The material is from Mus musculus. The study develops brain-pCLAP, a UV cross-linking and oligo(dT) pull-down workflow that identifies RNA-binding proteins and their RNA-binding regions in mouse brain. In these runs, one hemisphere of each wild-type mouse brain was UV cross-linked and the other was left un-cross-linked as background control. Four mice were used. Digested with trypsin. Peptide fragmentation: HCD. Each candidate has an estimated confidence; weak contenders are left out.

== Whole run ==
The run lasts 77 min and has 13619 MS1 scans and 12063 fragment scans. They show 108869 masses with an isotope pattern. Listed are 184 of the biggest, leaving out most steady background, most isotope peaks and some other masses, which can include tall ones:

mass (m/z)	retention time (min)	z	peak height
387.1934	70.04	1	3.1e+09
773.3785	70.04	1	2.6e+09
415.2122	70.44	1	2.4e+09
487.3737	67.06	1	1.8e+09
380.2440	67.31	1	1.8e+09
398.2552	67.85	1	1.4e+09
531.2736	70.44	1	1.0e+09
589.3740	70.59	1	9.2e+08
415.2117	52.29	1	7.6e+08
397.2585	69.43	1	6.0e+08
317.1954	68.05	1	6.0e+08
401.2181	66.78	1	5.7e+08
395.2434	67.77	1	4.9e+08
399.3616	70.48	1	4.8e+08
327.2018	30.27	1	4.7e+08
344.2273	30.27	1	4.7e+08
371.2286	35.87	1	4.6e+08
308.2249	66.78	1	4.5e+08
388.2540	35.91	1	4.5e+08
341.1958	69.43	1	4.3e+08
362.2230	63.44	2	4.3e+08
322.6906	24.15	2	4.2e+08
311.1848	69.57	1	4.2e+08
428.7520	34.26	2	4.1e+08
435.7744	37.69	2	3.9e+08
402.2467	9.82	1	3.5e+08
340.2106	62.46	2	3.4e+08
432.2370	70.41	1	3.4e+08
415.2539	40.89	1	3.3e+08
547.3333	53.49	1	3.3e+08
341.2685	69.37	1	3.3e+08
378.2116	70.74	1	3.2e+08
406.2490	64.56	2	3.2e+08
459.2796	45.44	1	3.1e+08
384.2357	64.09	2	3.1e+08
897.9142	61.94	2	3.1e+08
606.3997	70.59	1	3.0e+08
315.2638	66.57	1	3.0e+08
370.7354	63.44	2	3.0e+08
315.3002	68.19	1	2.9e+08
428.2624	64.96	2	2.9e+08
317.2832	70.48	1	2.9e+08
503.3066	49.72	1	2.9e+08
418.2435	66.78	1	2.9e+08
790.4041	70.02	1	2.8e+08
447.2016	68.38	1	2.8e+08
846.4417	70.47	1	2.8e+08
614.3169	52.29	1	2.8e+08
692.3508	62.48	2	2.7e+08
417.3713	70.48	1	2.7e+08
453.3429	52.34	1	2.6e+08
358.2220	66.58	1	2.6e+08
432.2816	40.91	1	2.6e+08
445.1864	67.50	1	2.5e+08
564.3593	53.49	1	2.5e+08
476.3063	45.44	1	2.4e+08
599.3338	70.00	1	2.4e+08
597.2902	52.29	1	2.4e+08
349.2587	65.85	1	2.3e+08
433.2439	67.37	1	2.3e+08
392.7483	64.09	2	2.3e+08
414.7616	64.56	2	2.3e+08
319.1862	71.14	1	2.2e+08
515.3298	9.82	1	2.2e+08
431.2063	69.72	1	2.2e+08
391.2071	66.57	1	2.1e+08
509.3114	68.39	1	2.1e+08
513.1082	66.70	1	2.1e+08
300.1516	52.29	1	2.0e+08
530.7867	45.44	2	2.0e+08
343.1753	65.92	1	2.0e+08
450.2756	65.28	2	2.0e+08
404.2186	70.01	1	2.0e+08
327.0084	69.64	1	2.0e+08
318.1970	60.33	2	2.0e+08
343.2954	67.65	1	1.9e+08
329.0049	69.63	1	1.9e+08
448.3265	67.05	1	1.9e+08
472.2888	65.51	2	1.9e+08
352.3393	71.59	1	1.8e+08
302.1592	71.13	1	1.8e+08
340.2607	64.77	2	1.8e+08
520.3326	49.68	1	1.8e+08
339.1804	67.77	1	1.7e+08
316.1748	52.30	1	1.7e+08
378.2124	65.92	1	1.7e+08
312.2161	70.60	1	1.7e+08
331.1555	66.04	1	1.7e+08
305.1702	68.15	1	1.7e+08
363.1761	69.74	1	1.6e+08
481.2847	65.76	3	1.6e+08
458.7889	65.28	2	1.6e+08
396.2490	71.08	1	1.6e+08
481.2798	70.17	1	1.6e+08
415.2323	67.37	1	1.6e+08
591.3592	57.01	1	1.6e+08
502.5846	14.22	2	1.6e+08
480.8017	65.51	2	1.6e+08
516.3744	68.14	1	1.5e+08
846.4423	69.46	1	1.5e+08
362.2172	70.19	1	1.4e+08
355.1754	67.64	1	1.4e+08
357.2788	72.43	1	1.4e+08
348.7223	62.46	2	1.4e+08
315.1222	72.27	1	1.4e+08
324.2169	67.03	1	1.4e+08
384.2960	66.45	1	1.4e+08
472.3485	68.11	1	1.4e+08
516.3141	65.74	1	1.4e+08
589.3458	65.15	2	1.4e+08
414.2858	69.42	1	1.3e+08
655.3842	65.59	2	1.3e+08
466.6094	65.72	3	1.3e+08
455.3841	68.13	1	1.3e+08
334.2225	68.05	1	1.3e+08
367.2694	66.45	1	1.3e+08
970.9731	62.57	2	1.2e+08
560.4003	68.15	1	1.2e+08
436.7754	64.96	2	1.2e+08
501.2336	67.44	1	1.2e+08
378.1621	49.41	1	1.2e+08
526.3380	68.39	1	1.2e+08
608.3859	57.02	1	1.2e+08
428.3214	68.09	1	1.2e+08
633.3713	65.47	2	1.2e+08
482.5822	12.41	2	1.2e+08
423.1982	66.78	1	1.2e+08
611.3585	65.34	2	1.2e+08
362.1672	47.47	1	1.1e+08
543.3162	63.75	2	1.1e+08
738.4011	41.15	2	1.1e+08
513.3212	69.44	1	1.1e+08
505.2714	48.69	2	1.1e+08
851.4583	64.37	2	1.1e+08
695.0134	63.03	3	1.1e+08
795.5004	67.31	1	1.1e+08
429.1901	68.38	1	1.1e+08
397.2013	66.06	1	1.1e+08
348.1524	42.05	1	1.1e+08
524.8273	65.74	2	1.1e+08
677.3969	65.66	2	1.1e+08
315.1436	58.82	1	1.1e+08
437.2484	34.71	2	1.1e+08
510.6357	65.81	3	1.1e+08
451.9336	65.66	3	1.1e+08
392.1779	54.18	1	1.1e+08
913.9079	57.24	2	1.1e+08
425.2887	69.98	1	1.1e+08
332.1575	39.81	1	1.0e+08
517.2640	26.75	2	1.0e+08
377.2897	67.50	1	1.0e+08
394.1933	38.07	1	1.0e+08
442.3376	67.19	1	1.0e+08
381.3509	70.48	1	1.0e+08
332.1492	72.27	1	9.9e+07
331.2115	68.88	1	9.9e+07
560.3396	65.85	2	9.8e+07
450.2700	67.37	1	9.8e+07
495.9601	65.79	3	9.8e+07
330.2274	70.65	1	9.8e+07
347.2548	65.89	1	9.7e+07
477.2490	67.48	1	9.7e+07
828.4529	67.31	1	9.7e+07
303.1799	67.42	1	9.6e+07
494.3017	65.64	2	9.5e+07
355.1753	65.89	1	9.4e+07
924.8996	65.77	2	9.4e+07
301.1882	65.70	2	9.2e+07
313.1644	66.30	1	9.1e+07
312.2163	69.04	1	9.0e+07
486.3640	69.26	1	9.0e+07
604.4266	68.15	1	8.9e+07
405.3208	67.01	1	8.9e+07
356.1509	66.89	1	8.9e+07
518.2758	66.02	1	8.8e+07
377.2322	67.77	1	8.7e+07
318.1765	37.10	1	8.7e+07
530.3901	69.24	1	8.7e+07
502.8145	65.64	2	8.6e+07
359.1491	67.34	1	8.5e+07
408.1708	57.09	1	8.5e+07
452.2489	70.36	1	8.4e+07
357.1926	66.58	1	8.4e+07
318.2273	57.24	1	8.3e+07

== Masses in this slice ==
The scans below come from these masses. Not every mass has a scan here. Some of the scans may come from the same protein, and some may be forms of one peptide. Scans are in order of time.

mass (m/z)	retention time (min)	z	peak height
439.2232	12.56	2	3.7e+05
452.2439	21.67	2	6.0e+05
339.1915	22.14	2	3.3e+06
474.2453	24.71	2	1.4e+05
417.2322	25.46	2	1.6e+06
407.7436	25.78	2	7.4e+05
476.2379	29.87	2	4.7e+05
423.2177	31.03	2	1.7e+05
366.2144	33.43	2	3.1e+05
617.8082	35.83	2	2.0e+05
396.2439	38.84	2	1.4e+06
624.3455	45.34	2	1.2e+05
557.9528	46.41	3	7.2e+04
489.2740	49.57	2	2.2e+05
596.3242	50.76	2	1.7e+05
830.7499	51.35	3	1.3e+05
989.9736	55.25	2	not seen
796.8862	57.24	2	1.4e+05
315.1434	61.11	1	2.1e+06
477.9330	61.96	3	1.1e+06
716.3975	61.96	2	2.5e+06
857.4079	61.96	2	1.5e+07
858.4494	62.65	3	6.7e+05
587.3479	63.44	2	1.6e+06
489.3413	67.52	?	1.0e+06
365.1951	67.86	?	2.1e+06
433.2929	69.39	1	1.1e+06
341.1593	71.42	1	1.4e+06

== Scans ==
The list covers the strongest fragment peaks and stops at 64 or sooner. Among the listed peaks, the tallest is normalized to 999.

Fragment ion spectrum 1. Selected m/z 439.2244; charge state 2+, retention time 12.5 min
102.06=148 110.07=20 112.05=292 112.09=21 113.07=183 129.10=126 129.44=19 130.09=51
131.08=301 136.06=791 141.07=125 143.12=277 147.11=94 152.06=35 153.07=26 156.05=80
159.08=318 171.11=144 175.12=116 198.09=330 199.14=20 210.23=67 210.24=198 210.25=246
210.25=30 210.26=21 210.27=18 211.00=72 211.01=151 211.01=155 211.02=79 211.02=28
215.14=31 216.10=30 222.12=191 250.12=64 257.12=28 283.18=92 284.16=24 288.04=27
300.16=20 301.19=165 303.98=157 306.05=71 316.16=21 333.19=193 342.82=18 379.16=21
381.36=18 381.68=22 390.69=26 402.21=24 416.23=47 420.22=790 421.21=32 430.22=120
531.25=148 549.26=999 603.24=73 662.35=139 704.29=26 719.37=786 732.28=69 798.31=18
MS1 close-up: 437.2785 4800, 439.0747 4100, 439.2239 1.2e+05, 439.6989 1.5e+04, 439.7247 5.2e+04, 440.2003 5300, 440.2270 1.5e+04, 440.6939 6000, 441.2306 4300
ID: GTGLESGTR 0.99
Source protein: cAMP and cAMP-inhibited cGMP 3',5'-cyclic phosphodiesterase 10A (Pde10a, Q8CA95)
Fragment matches: 175.12 -> y1 +R, 333.19 -> y3 +GT, 420.22 -> y4 +S, 549.26 -> y5 +E, 662.35 -> y6 +L, 719.37 -> y7 +G, 159.08 -> b2 +GT, 216.10 -> b3 +G, 316.16 -> y3-NH3, 402.21 -> y4-H2O, 531.25 -> y5-H2O, 141.07 -> b2-H2O, 198.09 -> b3-H2O, 131.08 -> a2, 430.22 -> parent-H2O++, 143.12 -> int. GL-CO, 171.11 -> int. GL, 300.16 -> int. GLE, 102.06 -> immonium E, 112.09 -> immonium R-NH3

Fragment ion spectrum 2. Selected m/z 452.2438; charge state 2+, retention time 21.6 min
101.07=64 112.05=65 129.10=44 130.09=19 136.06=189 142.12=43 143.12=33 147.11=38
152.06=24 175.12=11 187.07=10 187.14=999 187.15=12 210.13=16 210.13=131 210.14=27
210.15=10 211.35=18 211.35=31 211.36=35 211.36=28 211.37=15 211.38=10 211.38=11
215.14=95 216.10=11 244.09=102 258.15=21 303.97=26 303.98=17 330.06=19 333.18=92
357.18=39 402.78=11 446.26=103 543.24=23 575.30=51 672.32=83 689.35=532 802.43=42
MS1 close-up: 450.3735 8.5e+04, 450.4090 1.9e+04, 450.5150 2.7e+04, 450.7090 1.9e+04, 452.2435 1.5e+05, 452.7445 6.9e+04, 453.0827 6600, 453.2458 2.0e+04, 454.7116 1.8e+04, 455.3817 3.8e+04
ID: TINELGEK 0.99
Source protein: Dihydrolipoyllysine-residue succinyltransferase component of 2-oxoglutarate dehydrogenase complex, mitochondrial (Dlst, Q9D2G2)
Fragment matches: 147.11 -> y1 +K, 333.18 -> y3 +GE, 446.26 -> y4 +L, 575.30 -> y5 +E, 689.35 -> y6 +N, 802.43 -> y7 +I, 215.14 -> b2 +TI, 129.10 -> y1-H2O, 130.09 -> y1-NH3, 258.15 -> y2-H2O, 672.32 -> y6-NH3, 187.14 -> a2, 187.07 -> int. GE, 216.10 -> int. NE-CO, 244.09 -> int. NE, 357.18 -> int. INE

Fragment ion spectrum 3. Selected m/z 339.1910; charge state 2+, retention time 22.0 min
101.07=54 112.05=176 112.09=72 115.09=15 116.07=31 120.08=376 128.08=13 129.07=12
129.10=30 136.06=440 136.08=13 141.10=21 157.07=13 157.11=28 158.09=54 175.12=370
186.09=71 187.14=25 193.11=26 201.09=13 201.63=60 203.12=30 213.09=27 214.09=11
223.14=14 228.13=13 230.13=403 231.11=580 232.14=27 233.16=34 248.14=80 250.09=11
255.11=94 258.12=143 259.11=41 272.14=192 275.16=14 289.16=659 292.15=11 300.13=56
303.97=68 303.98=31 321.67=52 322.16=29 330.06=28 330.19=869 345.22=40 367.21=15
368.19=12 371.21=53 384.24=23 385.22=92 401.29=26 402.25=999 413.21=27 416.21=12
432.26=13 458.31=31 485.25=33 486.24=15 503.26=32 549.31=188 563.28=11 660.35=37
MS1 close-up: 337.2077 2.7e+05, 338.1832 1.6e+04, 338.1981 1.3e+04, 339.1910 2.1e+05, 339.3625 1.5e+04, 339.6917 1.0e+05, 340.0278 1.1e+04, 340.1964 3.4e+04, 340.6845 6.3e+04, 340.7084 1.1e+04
ID: unidentified

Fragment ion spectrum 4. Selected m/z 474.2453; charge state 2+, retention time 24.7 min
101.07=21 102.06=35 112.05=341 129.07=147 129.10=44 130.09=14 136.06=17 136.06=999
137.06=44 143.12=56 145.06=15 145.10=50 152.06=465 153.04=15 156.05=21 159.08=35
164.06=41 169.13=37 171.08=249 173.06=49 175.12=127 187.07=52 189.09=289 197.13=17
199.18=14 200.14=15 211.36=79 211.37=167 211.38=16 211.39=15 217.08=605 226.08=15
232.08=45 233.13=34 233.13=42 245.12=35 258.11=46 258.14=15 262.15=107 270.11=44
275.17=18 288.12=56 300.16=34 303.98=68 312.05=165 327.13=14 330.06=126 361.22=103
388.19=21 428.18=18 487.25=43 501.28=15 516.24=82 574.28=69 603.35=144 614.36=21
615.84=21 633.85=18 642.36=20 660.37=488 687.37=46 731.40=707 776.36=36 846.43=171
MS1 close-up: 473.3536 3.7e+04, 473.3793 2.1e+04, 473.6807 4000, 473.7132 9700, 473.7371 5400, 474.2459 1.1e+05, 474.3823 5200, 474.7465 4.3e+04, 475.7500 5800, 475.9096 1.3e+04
ID: TDAGELVSR 0.99
Source protein: Calcium uptake protein 3, mitochondrial (Micu3, Q9CTY5)
Fragment matches: 175.12 -> y1 +R, 262.15 -> y2 +S, 361.22 -> y3 +V, 603.35 -> y5 +EL, 660.37 -> y6 +G, 731.40 -> y7 +A, 846.43 -> y8 +D, 217.08 -> b2 +TD, 288.12 -> b3 +A, 245.12 -> y2-NH3, 642.36 -> y6-H2O, 270.11 -> b3-H2O, 327.13 -> b4-H2O, 189.09 -> a2, 101.07 -> int. AG-CO, 129.07 -> int. AG, 159.08 -> int. DA-CO, 187.07 -> int. DA, 258.11 -> int. AGE, 300.16 -> int. GEL, 102.06 -> immonium E

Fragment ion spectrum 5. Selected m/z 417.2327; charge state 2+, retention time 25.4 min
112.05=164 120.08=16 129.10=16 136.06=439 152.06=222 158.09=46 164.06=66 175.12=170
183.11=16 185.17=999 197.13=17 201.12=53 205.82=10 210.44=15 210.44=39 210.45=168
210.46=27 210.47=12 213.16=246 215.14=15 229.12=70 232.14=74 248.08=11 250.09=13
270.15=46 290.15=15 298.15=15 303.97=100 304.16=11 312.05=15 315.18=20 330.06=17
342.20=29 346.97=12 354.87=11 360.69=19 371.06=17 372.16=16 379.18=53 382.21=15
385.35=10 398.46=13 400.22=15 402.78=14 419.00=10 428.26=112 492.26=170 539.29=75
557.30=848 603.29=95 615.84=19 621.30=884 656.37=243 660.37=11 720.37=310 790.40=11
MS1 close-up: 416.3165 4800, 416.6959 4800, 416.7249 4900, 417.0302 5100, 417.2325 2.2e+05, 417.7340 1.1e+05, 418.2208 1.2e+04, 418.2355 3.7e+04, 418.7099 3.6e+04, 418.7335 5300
ID: IVELM[Oxidation]GR 0.99
Source protein: Glycerol-3-phosphate dehydrogenase, mitochondrial (Gpd2, Q64521)
Fragment matches: 175.12 -> y1 +R, 232.14 -> y2 +G, 379.18 -> y3 +M[Oxidation], 492.26 -> y4 +L, 621.30 -> y5 +E, 720.37 -> y6 +V, 360.69 -> y6++, 213.16 -> b2 +IV, 342.20 -> b3 +E, 158.09 -> y1-NH3, 315.18 -> y3-CH4SO, 428.26 -> y4-CH4SO, 557.30 -> y5-CH4SO, 603.29 -> y5-H2O, 656.37 -> y6-CH4SO, 185.17 -> a2, 201.12 -> int. VE-CO, 229.12 -> int. VE

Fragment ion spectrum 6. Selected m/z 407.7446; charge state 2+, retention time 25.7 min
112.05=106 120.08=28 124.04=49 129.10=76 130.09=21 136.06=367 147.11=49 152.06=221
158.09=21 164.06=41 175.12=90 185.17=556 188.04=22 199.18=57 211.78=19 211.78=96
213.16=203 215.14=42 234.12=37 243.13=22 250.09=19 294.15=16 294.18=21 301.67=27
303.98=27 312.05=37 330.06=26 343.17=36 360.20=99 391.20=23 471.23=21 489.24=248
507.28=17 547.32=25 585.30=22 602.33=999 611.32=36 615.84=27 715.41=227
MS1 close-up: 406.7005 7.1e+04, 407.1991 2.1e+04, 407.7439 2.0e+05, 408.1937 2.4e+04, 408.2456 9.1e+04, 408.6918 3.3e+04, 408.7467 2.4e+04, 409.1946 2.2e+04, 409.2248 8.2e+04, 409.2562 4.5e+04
ID: VLLENAR 0.99
Source protein: F-box only protein 41 (Fbxo41, Q6NS60)
Fragment matches: 175.12 -> y1 +R, 360.20 -> y3 +NA, 489.24 -> y4 +E, 602.33 -> y5 +L, 301.67 -> y5++, 715.41 -> y6 +L, 213.16 -> b2 +VL, 158.09 -> y1-NH3, 343.17 -> y3-NH3, 471.23 -> y4-H2O, 585.30 -> y5-NH3, 185.17 -> a2, 215.14 -> int. LE-CO, 243.13 -> int. LE

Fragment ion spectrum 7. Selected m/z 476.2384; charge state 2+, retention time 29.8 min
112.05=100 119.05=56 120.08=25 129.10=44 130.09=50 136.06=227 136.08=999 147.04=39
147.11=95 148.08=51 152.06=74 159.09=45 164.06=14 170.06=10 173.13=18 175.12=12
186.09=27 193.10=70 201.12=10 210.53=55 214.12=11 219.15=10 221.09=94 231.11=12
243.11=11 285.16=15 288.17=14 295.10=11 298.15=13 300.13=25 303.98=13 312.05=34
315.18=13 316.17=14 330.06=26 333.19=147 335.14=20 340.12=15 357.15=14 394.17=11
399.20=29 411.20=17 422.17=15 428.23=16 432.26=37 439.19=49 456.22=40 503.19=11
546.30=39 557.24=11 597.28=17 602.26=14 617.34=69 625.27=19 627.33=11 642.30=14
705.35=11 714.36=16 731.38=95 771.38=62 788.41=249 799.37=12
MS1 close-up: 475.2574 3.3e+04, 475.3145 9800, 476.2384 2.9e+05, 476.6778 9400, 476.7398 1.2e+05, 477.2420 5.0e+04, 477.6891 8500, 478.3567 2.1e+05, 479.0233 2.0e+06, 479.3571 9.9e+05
ID: YGNANVWK 0.99
Source protein: Serine/threonine-protein phosphatase 2A catalytic subunit alpha isoform (Ppp2ca, P63330) (or a close relative)
Fragment matches: 147.11 -> y1 +K, 333.19 -> y2 +W, 432.26 -> y3 +V, 546.30 -> y4 +N, 617.34 -> y5 +A, 731.38 -> y6 +N, 788.41 -> y7 +G, 221.09 -> b2 +YG, 335.14 -> b3 +N, 129.10 -> y1-H2O, 130.09 -> y1-NH3, 315.18 -> y2-H2O, 316.17 -> y2-NH3, 714.36 -> y6-NH3, 771.38 -> y7-NH3, 503.19 -> b5-NH3, 602.26 -> b6-NH3, 193.10 -> a2, 186.09 -> int. NA, 214.12 -> int. NV, 243.11 -> int. GNA, 285.16 -> int. ANV, 300.13 -> int. NAN, 357.15 -> int. GNAN, 399.20 -> int. NANV, 136.08 -> immonium Y, 159.09 -> immonium W

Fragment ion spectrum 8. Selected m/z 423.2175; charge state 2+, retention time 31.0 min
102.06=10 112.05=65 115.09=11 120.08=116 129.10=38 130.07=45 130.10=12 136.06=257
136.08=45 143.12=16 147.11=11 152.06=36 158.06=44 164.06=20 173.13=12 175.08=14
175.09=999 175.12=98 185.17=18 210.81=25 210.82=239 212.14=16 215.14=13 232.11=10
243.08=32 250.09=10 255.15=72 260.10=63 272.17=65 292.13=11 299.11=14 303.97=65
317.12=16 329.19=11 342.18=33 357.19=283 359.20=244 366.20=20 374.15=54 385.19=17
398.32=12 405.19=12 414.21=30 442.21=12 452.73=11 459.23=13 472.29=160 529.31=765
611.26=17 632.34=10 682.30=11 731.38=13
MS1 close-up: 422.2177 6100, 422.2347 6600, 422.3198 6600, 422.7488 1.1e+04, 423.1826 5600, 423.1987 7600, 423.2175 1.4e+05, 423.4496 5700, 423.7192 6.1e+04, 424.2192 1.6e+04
ID: GGW[Oxidation]GISPR 0.90
Source protein: Serine/threonine-protein phosphatase 2A catalytic subunit alpha isoform (Ppp2ca, P63330) (or a close relative)
Fragment matches: 175.12 -> y1 +R, 272.17 -> y2 +P, 359.20 -> y3 +S, 472.29 -> y4 +I, 529.31 -> y5 +G, 731.38 -> y6 +W[Oxidation], 366.20 -> y6++, 317.12 -> b3 +GGW[Oxidation], 374.15 -> b4 +G, 255.15 -> y2-NH3, 342.18 -> y3-NH3, 357.19 -> y6-H2O++, 299.11 -> b3-H2O, 414.21 -> parent-H2O++, 232.11 -> int. GW[Oxidation]-CO, 260.10 -> int. GW[Oxidation]

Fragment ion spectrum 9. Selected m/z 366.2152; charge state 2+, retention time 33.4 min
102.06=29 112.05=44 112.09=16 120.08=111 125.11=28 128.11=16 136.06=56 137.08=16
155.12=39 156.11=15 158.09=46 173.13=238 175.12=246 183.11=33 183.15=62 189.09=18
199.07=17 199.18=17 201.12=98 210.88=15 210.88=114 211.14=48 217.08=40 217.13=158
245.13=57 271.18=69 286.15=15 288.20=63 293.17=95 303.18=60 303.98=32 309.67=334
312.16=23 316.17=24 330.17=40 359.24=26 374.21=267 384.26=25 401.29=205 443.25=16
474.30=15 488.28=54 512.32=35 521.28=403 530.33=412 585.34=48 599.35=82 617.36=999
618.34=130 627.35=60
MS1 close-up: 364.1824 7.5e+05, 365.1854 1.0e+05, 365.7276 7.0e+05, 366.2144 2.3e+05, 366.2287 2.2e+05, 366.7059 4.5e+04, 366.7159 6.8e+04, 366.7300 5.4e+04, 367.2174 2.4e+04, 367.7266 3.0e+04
ID: LPFAAGR 0.98
Source protein: Potassium channel subfamily T member 1 (Kcnt1, Q6ZPR4) (or a close relative)
Fragment matches: 175.12 -> y1 +R, 303.18 -> y3 +AG, 374.21 -> y4 +A, 521.28 -> y5 +F, 618.34 -> y6 +P, 309.67 -> y6++, 211.14 -> b2 +LP, 158.09 -> y1-NH3, 286.15 -> y3-NH3, 183.15 -> a2, 316.17 -> int. PFA, 112.09 -> immonium R-NH3, 120.08 -> immonium F

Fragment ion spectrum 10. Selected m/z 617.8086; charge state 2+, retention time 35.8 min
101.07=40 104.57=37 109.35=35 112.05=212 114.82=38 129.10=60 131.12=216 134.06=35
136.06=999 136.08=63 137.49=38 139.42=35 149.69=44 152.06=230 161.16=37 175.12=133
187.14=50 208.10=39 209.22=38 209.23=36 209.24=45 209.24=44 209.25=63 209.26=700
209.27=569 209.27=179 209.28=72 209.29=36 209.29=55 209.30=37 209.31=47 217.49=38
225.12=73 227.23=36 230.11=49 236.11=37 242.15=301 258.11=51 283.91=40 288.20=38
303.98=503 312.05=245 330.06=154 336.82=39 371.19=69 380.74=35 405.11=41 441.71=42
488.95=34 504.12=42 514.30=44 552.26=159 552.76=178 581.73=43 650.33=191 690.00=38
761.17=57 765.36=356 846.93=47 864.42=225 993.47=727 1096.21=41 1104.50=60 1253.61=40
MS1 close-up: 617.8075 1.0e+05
ID: IQEVDAQM[Dioxidation]LR 0.90
Source protein: Cytochrome b-c1 complex subunit 1, mitochondrial (Uqcrc1, Q9CZ13)
Fragment matches: 175.12 -> y1 +R, 288.20 -> y2 +L, 650.33 -> y5 +AQM[Dioxidation], 765.36 -> y6 +D, 864.42 -> y7 +V, 993.47 -> y8 +E, 242.15 -> b2 +IQ, 371.19 -> b3 +E, 1104.50 -> y9-NH3, 552.26 -> y9-H2O++, 225.12 -> b2-NH3, 101.07 -> immonium Q, 552.76 -> y9-H2O++ M+1

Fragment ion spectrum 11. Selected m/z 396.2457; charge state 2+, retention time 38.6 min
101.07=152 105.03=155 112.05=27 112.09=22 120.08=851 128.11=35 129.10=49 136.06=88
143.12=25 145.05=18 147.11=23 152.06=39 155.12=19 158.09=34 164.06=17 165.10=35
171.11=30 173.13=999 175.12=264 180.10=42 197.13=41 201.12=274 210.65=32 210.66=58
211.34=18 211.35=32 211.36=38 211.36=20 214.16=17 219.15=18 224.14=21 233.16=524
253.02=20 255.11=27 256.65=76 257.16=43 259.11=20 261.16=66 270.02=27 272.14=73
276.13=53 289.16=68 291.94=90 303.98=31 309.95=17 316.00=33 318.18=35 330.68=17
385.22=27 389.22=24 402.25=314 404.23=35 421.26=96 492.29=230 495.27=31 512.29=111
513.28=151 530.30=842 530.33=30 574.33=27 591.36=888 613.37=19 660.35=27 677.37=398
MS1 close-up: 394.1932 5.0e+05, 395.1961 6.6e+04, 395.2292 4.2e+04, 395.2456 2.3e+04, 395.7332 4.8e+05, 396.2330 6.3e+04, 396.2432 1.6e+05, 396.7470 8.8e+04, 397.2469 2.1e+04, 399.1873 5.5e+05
ID: TVVAFVR 0.90
Source protein: Sodium-driven chloride bicarbonate exchanger (Slc4a10, Q5DTL9)
Fragment matches: 175.12 -> y1 +R, 421.26 -> y3 +FV, 492.29 -> y4 +A, 591.36 -> y5 +V, 201.12 -> b2 +TV, 158.09 -> y1-NH3, 257.16 -> y2-NH3, 404.23 -> y3-NH3, 574.33 -> y5-NH3, 173.13 -> a2, 143.12 -> int. VA-CO, 171.11 -> int. VA, 318.18 -> int. VAF, 112.09 -> immonium R-NH3, 120.08 -> immonium F

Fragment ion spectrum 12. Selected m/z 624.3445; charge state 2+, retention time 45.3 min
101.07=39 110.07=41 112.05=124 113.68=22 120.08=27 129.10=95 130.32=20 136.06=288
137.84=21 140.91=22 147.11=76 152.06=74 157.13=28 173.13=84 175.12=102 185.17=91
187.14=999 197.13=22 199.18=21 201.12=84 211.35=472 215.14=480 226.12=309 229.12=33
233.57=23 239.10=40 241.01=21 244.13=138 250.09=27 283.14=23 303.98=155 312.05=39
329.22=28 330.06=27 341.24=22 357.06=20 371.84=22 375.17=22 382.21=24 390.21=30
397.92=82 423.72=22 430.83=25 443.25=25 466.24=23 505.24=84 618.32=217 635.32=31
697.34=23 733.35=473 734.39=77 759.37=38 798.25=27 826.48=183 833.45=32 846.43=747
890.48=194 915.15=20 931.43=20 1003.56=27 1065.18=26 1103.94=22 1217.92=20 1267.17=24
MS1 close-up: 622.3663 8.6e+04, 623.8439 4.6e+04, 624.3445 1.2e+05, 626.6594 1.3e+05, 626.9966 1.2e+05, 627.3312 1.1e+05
ID: GSVIGVVQM[Oxidation]VNK via the M+1 peak 0.85
Source protein: cAMP and cAMP-inhibited cGMP 3',5'-cyclic phosphodiesterase 10A (Pde10a, Q8CA95)
Fragment matches: 147.11 -> y1 +K, 635.32 -> y5, 734.39 -> y6 +V, 833.45 -> y7 +V, 890.48 -> y8 +G, 1003.56 -> y9 +I, 244.13 -> b3 +GSV, 129.10 -> y1-H2O, 826.48 -> y8-CH4SO, 226.12 -> b3-H2O, 101.07 -> immonium Q

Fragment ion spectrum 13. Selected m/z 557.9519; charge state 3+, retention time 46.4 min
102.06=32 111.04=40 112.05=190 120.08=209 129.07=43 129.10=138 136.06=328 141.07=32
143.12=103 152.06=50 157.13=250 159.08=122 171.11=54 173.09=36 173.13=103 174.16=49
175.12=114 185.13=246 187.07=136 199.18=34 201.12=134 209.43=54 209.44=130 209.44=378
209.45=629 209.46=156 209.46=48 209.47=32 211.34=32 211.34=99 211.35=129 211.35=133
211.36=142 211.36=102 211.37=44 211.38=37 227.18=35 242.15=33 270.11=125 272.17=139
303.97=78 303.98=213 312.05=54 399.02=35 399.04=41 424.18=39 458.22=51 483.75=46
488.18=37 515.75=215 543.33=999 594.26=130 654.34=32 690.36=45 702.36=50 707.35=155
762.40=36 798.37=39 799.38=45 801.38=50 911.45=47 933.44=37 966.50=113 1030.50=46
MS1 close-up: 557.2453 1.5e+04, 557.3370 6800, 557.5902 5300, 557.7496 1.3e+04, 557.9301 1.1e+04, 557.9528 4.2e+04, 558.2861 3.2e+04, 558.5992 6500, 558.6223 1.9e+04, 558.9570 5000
ID: ALIGATDPGDAM[Oxidation]PGTIR 0.90
Source protein: Nucleoside diphosphate kinase 3 (Nme3, Q9WV85)
Fragment matches: 175.12 -> y1 +R, 543.33 -> y5, 272.17 -> y5++, 690.36 -> y6 +M[Oxidation], 933.44 -> y9 +GDA, 1030.50 -> y10 +P, 515.75 -> y10++, 185.13 -> b2 +AL, 911.45 -> b10, 458.22 -> y9-H2O++, 966.50 -> y10-CH4SO, 483.75 -> y10-CH4SO++, 157.13 -> a2, 242.15 -> int. IGA, 270.11 -> int. DPG, 488.18 -> int. PGDAM[Oxidation]

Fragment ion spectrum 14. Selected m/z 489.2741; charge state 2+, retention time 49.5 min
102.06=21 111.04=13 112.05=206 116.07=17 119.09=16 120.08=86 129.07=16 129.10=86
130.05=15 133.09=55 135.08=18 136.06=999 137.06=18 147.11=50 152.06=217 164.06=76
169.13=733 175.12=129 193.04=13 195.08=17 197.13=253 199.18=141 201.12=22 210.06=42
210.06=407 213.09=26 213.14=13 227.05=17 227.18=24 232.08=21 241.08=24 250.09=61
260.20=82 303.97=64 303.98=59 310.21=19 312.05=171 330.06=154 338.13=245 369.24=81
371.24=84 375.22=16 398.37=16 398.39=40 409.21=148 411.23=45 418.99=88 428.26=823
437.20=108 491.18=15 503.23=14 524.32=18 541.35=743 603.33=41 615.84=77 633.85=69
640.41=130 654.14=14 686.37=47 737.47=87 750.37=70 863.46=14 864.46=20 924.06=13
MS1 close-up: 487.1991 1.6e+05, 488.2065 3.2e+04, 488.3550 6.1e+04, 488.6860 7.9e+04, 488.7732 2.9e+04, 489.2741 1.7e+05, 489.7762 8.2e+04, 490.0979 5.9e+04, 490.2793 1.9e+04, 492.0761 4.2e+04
ID: LLM[Oxidation]DIDLK via the M+1 peak 0.85
Source protein: Intermembrane lipid transfer protein VPS13C (Vps13c, Q8BX70)
Fragment matches: 147.11 -> y1 +K, 260.20 -> y2 +L, 375.22 -> y3 +D, 603.33 -> y5 +DI, 750.37 -> y6 +M[Oxidation], 863.46 -> y7 +L, 227.18 -> b2 +LL, 129.10 -> y1-H2O, 686.37 -> y6-CH4SO, 310.21 -> b3-CH4SO, 199.18 -> a2, 864.46 -> y7 M+1

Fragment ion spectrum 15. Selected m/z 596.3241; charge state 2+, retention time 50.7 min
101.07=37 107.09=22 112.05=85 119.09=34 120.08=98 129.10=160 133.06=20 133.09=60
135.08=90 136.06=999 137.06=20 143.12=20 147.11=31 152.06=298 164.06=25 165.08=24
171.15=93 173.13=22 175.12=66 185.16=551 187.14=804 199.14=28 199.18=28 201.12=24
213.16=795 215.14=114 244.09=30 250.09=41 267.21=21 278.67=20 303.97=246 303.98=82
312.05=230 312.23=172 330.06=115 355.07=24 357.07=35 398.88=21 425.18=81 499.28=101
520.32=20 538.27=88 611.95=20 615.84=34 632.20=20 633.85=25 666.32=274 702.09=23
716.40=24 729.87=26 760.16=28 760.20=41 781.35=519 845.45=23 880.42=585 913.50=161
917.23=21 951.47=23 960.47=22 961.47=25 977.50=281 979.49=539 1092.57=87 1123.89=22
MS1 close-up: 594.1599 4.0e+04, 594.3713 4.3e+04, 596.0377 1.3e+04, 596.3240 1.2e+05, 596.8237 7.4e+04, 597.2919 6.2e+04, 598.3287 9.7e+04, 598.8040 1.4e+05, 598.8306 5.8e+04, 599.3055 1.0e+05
ID: VLVVDQLSM[Dioxidation]R 0.90
Source protein: Syntaxin-binding protein 1 (Stxbp1, O08599)
Fragment matches: 175.12 -> y1 +R, 425.18 -> y3 +SM[Dioxidation], 538.27 -> y4 +L, 666.32 -> y5 +Q, 781.35 -> y6 +D, 880.42 -> y7 +V, 979.49 -> y8 +V, 1092.57 -> y9 +L, 213.16 -> b2 +VL, 312.23 -> b3 +V, 961.47 -> y8-H2O, 185.16 -> a2, 171.15 -> int. VV-CO, 173.13 -> int. LS-CO, 199.14 -> int. VV, 201.12 -> int. LS, 244.09 -> int. DQ, 101.07 -> immonium Q

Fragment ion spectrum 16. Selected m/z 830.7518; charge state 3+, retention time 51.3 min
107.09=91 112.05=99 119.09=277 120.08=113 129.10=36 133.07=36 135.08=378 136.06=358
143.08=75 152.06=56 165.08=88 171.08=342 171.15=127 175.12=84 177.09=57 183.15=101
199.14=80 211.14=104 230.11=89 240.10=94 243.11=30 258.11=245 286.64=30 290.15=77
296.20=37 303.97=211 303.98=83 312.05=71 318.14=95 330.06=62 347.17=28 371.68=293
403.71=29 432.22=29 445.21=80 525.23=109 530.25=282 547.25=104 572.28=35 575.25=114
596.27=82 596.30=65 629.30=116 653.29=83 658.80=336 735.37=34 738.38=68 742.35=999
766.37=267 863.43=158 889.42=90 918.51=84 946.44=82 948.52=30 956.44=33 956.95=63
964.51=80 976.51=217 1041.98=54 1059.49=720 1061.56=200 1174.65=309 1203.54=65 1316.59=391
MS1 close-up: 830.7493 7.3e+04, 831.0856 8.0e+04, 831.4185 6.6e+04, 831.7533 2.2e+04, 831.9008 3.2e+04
ID: VVPLP[Oxidation]GP[Oxidation]P[Oxidation]GAAGLP[Oxidation]GSP[Oxidation]GFP[Oxidation]GPQGDR 0.70
Source protein: Collagen alpha-1(IV) chain (Col4a1, P02463), if the peptide is right
Fragment matches: 175.12 -> y1 +R, 347.17 -> y3 +GD, 572.28 -> y5 +PQ, 286.64 -> y5++, 629.30 -> y6 +G, 742.35 -> y7 +P[Oxidation], 371.68 -> y7++, 889.42 -> y8 +F, 445.21 -> y8++, 946.44 -> y9 +G, 1059.49 -> y10 +P[Oxidation], 530.25 -> y10++, 1203.54 -> y12 +GS, 1316.59 -> y13 +P[Oxidation], 658.80 -> y13++, 956.44 -> y20++, 199.14 -> b2 +VV, 296.20 -> b3 +P, 1061.56 -> b12, 1174.65 -> b13 +L, 171.15 -> a2, 143.08 -> int. AA, 171.08 -> int. P[Oxidation]G, 183.15 -> int. PL-CO, 211.14 -> int. PL, 240.10 -> int. P[Oxidation]GS-H2O, 258.11 -> int. P[Oxidation]GS, 318.14 -> int. P[Oxidation]GF, 525.23 -> int. P[Oxidation]GP[Oxidation]P[Oxidation]GA, 575.25 -> int. P[Oxidation]GSP[Oxidation]GF, 120.08 -> immonium F, 956.95 -> y20++ M+1

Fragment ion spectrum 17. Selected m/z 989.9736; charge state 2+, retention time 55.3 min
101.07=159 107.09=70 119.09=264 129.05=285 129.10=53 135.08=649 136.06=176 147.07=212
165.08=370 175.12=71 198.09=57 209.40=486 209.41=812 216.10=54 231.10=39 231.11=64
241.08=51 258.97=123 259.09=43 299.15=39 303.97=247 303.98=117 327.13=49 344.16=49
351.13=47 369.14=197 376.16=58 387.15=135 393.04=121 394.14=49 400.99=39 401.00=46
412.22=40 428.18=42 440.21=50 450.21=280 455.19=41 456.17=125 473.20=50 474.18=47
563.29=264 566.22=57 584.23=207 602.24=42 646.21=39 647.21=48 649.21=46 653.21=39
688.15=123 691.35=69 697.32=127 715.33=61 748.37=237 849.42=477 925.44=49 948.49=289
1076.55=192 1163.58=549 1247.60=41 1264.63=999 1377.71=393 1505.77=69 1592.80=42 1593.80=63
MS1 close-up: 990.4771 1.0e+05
ID: EEQSQITSQVTGQIGW[Dioxidation]R 0.90
Source protein: AP-2 complex subunit mu (Ap2m1, P84091)
Fragment matches: 175.12 -> y1 +R, 450.21 -> y3 +GW[Dioxidation], 563.29 -> y4 +I, 691.35 -> y5 +Q, 748.37 -> y6 +G, 849.42 -> y7 +T, 948.49 -> y8 +V, 1076.55 -> y9 +Q, 1163.58 -> y10 +S, 1264.63 -> y11 +T, 1377.71 -> y12 +I, 1505.77 -> y13 +Q, 1592.80 -> y14 +S, 259.09 -> b2 +EE, 387.15 -> b3 +Q, 474.18 -> b4 +S, 602.24 -> b5 +Q, 715.33 -> b6 +I, 376.16 -> y2-NH3, 1247.60 -> y11-NH3, 241.08 -> b2-H2O, 369.14 -> b3-H2O, 456.17 -> b4-H2O, 584.23 -> b5-H2O, 697.32 -> b6-H2O, 231.10 -> a2, 198.09 -> int. QS-H2O, 216.10 -> int. QS, 344.16 -> int. QSQ, 473.20 -> int. EQSQ, 101.07 -> immonium Q, 1593.80 -> y14 M+1

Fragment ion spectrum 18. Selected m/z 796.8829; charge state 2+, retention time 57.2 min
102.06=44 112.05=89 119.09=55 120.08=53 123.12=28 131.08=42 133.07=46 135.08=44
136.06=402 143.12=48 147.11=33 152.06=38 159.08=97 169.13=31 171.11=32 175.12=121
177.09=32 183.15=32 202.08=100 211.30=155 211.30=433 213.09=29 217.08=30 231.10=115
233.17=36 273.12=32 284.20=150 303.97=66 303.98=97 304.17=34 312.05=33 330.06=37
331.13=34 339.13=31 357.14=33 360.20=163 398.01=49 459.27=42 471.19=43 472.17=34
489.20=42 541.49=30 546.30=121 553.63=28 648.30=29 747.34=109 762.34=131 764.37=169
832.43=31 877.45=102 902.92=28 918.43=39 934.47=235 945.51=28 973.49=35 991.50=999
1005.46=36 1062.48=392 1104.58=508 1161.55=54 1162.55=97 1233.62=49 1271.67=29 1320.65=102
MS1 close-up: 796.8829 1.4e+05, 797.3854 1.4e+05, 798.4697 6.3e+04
ID: SANSELGGIW[Dioxidation]SVGQR 0.90
Source protein: COP9 signalosome complex subunit 8 (Cops8, Q8VBV7)
Fragment matches: 175.12 -> y1 +R, 360.20 -> y3 +GQ, 459.27 -> y4 +V, 546.30 -> y5 +S, 764.37 -> y6 +W[Dioxidation], 877.45 -> y7 +I, 934.47 -> y8 +G, 991.50 -> y9 +G, 1104.58 -> y10 +L, 1233.62 -> y11 +E, 1320.65 -> y12 +S, 159.08 -> b2 +SA, 273.12 -> b3 +N, 489.20 -> b5 +SE, 747.34 -> y6-NH3, 973.49 -> y9-H2O, 471.19 -> b5-H2O, 472.17 -> b5-NH3, 131.08 -> a2, 143.12 -> int. LG-CO, 171.11 -> int. LG, 202.08 -> int. NS, 217.08 -> int. SE, 331.13 -> int. NSE, 102.06 -> immonium E

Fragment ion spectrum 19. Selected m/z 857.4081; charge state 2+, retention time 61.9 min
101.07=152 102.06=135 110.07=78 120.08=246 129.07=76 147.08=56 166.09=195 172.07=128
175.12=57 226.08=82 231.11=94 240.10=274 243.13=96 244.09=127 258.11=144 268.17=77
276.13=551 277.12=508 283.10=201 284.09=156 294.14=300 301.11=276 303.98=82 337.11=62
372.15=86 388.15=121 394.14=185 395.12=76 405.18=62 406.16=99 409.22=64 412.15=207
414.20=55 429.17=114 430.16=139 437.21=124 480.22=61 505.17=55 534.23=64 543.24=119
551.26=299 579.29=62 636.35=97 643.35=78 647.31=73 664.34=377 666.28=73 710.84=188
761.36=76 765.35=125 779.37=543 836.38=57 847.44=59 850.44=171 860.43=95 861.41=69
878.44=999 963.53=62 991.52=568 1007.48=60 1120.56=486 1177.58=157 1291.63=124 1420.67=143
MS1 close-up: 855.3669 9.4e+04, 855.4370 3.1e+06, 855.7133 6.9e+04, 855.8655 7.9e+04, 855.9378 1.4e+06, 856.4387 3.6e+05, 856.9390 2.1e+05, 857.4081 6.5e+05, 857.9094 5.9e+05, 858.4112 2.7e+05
ID: no reliable match

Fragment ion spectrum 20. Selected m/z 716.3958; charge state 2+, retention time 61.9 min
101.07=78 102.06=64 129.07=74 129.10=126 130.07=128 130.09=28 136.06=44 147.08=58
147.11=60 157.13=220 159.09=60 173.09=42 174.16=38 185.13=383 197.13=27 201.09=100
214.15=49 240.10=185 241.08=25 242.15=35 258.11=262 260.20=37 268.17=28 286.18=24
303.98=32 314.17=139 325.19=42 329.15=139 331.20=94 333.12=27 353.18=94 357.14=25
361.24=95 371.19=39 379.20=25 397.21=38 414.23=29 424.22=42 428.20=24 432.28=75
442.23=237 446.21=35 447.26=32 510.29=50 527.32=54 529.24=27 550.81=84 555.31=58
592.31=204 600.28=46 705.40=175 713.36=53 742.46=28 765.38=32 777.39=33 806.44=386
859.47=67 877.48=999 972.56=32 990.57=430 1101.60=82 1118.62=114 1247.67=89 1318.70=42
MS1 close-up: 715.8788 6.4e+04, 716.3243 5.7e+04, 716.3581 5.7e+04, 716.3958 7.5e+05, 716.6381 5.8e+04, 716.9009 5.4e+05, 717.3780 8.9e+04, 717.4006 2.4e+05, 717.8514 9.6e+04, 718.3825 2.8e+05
ID: LAEQIATLC[Carbamidomethyl]ATLK 0.99
Source protein: Syntaxin-binding protein 1 (Stxbp1, O08599)
Fragment matches: 147.11 -> y1 +K, 260.20 -> y2 +L, 361.24 -> y3 +T, 432.28 -> y4 +A, 592.31 -> y5 +C[Carbamidomethyl], 705.40 -> y6 +L, 806.44 -> y7 +T, 877.48 -> y8 +A, 990.57 -> y9 +I, 1118.62 -> y10 +Q, 1247.67 -> y11 +E, 1318.70 -> y12 +A, 185.13 -> b2 +LA, 314.17 -> b3 +E, 442.23 -> b4 +Q, 555.31 -> b5 +I, 129.10 -> y1-H2O, 130.09 -> y1-NH3, 859.47 -> y8-H2O, 972.56 -> y9-H2O, 1101.60 -> y10-NH3, 550.81 -> y10-H2O++, 424.22 -> b4-H2O, 157.13 -> a2, 286.18 -> a3, 414.23 -> a4, 527.32 -> a5, 173.09 -> int. AT, 201.09 -> int. AE, 214.15 -> int. QI-CO, 240.10 -> int. EQ-H2O, 242.15 -> int. QI, 258.11 -> int. EQ, 329.15 -> int. AEQ, 333.12 -> int. C[Carbamidomethyl]AT, 353.18 -> int. EQI-H2O, 371.19 -> int. EQI, 446.21 -> int. ATLC[Carbamidomethyl], 101.07 -> immonium Q, 102.06 -> immonium E

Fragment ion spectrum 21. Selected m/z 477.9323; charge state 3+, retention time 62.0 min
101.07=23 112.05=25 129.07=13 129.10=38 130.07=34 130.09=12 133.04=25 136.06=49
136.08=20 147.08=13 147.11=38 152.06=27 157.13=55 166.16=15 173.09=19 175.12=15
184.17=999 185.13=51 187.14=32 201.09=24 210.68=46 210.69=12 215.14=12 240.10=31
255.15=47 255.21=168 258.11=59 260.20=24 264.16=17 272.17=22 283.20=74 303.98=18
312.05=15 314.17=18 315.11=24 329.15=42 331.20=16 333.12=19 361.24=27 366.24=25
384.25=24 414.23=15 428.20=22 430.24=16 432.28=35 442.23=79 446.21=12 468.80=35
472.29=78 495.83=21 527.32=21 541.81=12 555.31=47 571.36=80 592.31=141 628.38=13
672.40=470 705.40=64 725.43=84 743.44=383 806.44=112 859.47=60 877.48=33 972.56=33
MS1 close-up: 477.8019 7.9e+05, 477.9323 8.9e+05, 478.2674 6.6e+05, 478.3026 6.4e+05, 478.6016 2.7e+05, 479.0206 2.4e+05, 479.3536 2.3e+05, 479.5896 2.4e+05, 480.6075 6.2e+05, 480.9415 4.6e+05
The same neutral mass as scan 20, in a different charge state and at about the same time. The peaks in common include scan 20's y1, y2, y3, y4, y5, y6, y7 and y8.
ID: LAEQIATLC[Carbamidomethyl]ATLK 0.90
Source protein: Syntaxin-binding protein 1 (Stxbp1, O08599)
Fragment matches: 147.11 -> y1 +K, 260.20 -> y2 +L, 361.24 -> y3 +T, 432.28 -> y4 +A, 592.31 -> y5 +C[Carbamidomethyl], 705.40 -> y6 +L, 806.44 -> y7 +T, 877.48 -> y8 +A, 185.13 -> b2 +LA, 314.17 -> b3 +E, 442.23 -> b4 +Q, 555.31 -> b5 +I, 129.10 -> y1-H2O, 130.09 -> y1-NH3, 859.47 -> y8-H2O, 430.24 -> y8-H2O++, 972.56 -> y9-H2O, 157.13 -> a2, 414.23 -> a4, 527.32 -> a5, 315.11 -> int. C[Carbamidomethyl]AT-H2O, 329.15 -> int. AEQ, 333.12 -> int. C[Carbamidomethyl]AT, 446.21 -> int. ATLC[Carbamidomethyl], 101.07 -> immonium Q, 133.04 -> immonium C(cam)

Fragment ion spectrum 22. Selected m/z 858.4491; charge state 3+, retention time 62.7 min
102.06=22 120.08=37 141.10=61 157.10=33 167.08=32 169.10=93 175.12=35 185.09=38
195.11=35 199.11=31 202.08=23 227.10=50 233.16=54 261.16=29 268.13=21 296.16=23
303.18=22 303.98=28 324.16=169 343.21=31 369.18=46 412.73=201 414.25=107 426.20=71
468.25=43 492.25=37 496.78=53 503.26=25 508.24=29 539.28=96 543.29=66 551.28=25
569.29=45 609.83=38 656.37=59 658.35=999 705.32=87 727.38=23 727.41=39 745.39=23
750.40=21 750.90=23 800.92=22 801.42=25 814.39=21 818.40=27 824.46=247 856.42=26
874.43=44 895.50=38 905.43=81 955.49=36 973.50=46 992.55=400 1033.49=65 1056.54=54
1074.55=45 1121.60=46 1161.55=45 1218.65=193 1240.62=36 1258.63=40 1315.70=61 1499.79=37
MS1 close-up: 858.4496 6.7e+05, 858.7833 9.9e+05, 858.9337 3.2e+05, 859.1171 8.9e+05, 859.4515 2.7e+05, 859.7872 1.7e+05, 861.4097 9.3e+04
ID: LFGTSPAAEVTPSPPEPAPALEAPAR 0.99
Source protein: Rab-like protein 6 (Rabl6, Q5U3K5)
Fragment matches: 175.12 -> y1 +R, 343.21 -> y3 +PA, 414.25 -> y4 +A, 543.29 -> y5 +E, 656.37 -> y6 +L, 727.41 -> y7 +A, 824.46 -> y8 +P, 412.73 -> y8++, 895.50 -> y9 +A, 992.55 -> y10 +P, 496.78 -> y10++, 1121.60 -> y11 +E, 1218.65 -> y12 +P, 609.83 -> y12++, 1315.70 -> y13 +P, 658.35 -> y13++, 1499.79 -> y15 +PS, 750.40 -> y15++, 800.92 -> y16++ +T, 261.16 -> b2 +LF, 745.39 -> b8, 874.43 -> b9 +E, 973.50 -> b10 +V, 1074.55 -> b11 +T, 1258.63 -> b13 +PS, 727.38 -> b8-H2O, 856.42 -> b9-H2O, 955.49 -> b10-H2O, 1056.54 -> b11-H2O, 1240.62 -> b13-H2O, 233.16 -> a2, 141.10 -> int. PA-CO, 157.10 -> int. SP-CO, 167.08 -> int. SP-H2O, 169.10 -> int. PA, 185.09 -> int. SP, 195.11 -> int. PP, 199.11 -> int. TP, 227.10 -> int. PE, 324.16 -> int. PPE, 369.18 -> int. PAAE, 468.25 -> int. PAAEV, 492.25 -> int. PPEPA, 508.24 -> int. PSPPE, 569.29 -> int. PAAEVT, 102.06 -> immonium E, 120.08 -> immonium F, 750.90 -> y15++ M+1, 801.42 -> y16++ M+1

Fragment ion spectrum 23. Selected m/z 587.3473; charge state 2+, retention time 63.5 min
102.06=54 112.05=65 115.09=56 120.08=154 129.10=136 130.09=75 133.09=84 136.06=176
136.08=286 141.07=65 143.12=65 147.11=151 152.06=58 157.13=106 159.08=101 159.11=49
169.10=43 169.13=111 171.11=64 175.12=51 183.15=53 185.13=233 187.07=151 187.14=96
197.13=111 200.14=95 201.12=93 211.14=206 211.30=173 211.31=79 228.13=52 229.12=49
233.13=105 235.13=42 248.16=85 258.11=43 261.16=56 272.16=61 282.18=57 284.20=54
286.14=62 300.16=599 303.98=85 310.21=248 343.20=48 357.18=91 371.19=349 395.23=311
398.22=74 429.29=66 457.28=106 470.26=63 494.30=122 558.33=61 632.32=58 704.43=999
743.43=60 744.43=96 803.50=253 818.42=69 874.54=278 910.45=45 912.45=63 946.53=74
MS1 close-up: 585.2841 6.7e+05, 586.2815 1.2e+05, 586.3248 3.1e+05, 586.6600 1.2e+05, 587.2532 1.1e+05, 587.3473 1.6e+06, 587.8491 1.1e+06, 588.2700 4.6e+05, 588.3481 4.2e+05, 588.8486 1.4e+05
ID: ADIAVPLVFTK 0.99
Source protein: Microtubule-associated protein 6 (Map6, Q7TSJ2)
Fragment matches: 147.11 -> y1 +K, 248.16 -> y2 +T, 395.23 -> y3 +F, 494.30 -> y4 +V, 704.43 -> y6 +PL, 803.50 -> y7 +V, 874.54 -> y8 +A, 187.07 -> b2 +AD, 300.16 -> b3 +I, 371.19 -> b4 +A, 470.26 -> b5 +V, 129.10 -> y1-H2O, 130.09 -> y1-NH3, 159.08 -> a2, 272.16 -> a3, 343.20 -> a4, 143.12 -> int. AV-CO, 157.13 -> int. IA-CO, 169.13 -> int. VP-CO, 171.11 -> int. AV, 183.15 -> int. PL-CO, 185.13 -> int. IA, 197.13 -> int. VP, 201.12 -> int. DI-CO, 211.14 -> int. PL, 229.12 -> int. DI, 284.20 -> int. IAV, 310.21 -> int. VPL, 457.28 -> int. PLVF, 558.33 -> int. PLVFT, 120.08 -> immonium F

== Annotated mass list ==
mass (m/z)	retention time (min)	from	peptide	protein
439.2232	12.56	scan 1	GTGLESGTR	Pde10a
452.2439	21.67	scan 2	TINELGEK	Dlst
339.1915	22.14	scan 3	unknown	-
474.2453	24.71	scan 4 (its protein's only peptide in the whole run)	TDAGELVSR	Micu3 (rests on one peptide)
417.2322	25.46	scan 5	IVELM[Oxidation]GR	Gpd2
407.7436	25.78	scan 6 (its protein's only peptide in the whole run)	VLLENAR	Fbxo41 (rests on one peptide)
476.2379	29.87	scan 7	YGNANVWK	Ppp2ca (or a close relative)
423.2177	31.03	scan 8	GGW[Oxidation]GISPR	Ppp2ca (or a close relative)
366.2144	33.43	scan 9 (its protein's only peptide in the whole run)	LPFAAGR	Kcnt1 (or a close relative) (rests on one peptide)
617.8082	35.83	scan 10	IQEVDAQM[Dioxidation]LR	Uqcrc1
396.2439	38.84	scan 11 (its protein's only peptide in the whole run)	TVVAFVR	Slc4a10 (rests on one peptide)
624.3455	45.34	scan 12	GSVIGVVQM[Oxidation]VNK via the M+1 peak	Pde10a
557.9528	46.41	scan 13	ALIGATDPGDAM[Oxidation]PGTIR	Nme3
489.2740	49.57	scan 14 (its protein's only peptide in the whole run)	LLM[Oxidation]DIDLK via the M+1 peak	Vps13c (rests on one peptide)
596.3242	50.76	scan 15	VLVVDQLSM[Dioxidation]R	Stxbp1
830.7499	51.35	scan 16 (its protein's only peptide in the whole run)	VVPLP[Oxidation]GP[Oxidation]P[Oxidation]GAAGLP[Oxidation]GSP[Oxidation]GFP[Oxidation]GPQGDR (uncertain)	Col4a1, if the peptide is right (rests on one peptide)
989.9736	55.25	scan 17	EEQSQITSQVTGQIGW[Dioxidation]R	Ap2m1
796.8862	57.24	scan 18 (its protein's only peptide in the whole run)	SANSELGGIW[Dioxidation]SVGQR	Cops8 (rests on one peptide)
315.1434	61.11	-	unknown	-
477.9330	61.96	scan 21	LAEQIATLC[Carbamidomethyl]ATLK	Stxbp1
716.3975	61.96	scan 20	LAEQIATLC[Carbamidomethyl]ATLK	Stxbp1
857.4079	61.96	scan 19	unknown	-
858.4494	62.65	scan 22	LFGTSPAAEVTPSPPEPAPALEAPAR	Rabl6
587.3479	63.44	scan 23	ADIAVPLVFTK	Map6
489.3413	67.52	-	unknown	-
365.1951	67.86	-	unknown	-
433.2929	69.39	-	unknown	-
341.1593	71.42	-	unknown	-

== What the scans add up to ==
- Scans 1 and 12: 2 peptides of cAMP and cAMP-inhibited cGMP 3',5'-cyclic phosphodiesterase 10A (Pde10a, Q8CA95). These scans cover residues 180-188 and 380-391 of its 790 residues.
- Scans 7 and 8: 2 peptides of Serine/threonine-protein phosphatase 2A catalytic subunit alpha isoform (Ppp2ca, P63330). These scans cover residues 137-144 and 207-214 of its 309 residues. Each could also come from a close relative.
- Scans 15, 20 and 21: 2 peptides of Syntaxin-binding protein 1 (Stxbp1, O08599). These scans cover residues 30-39 and 172-184 of its 594 residues.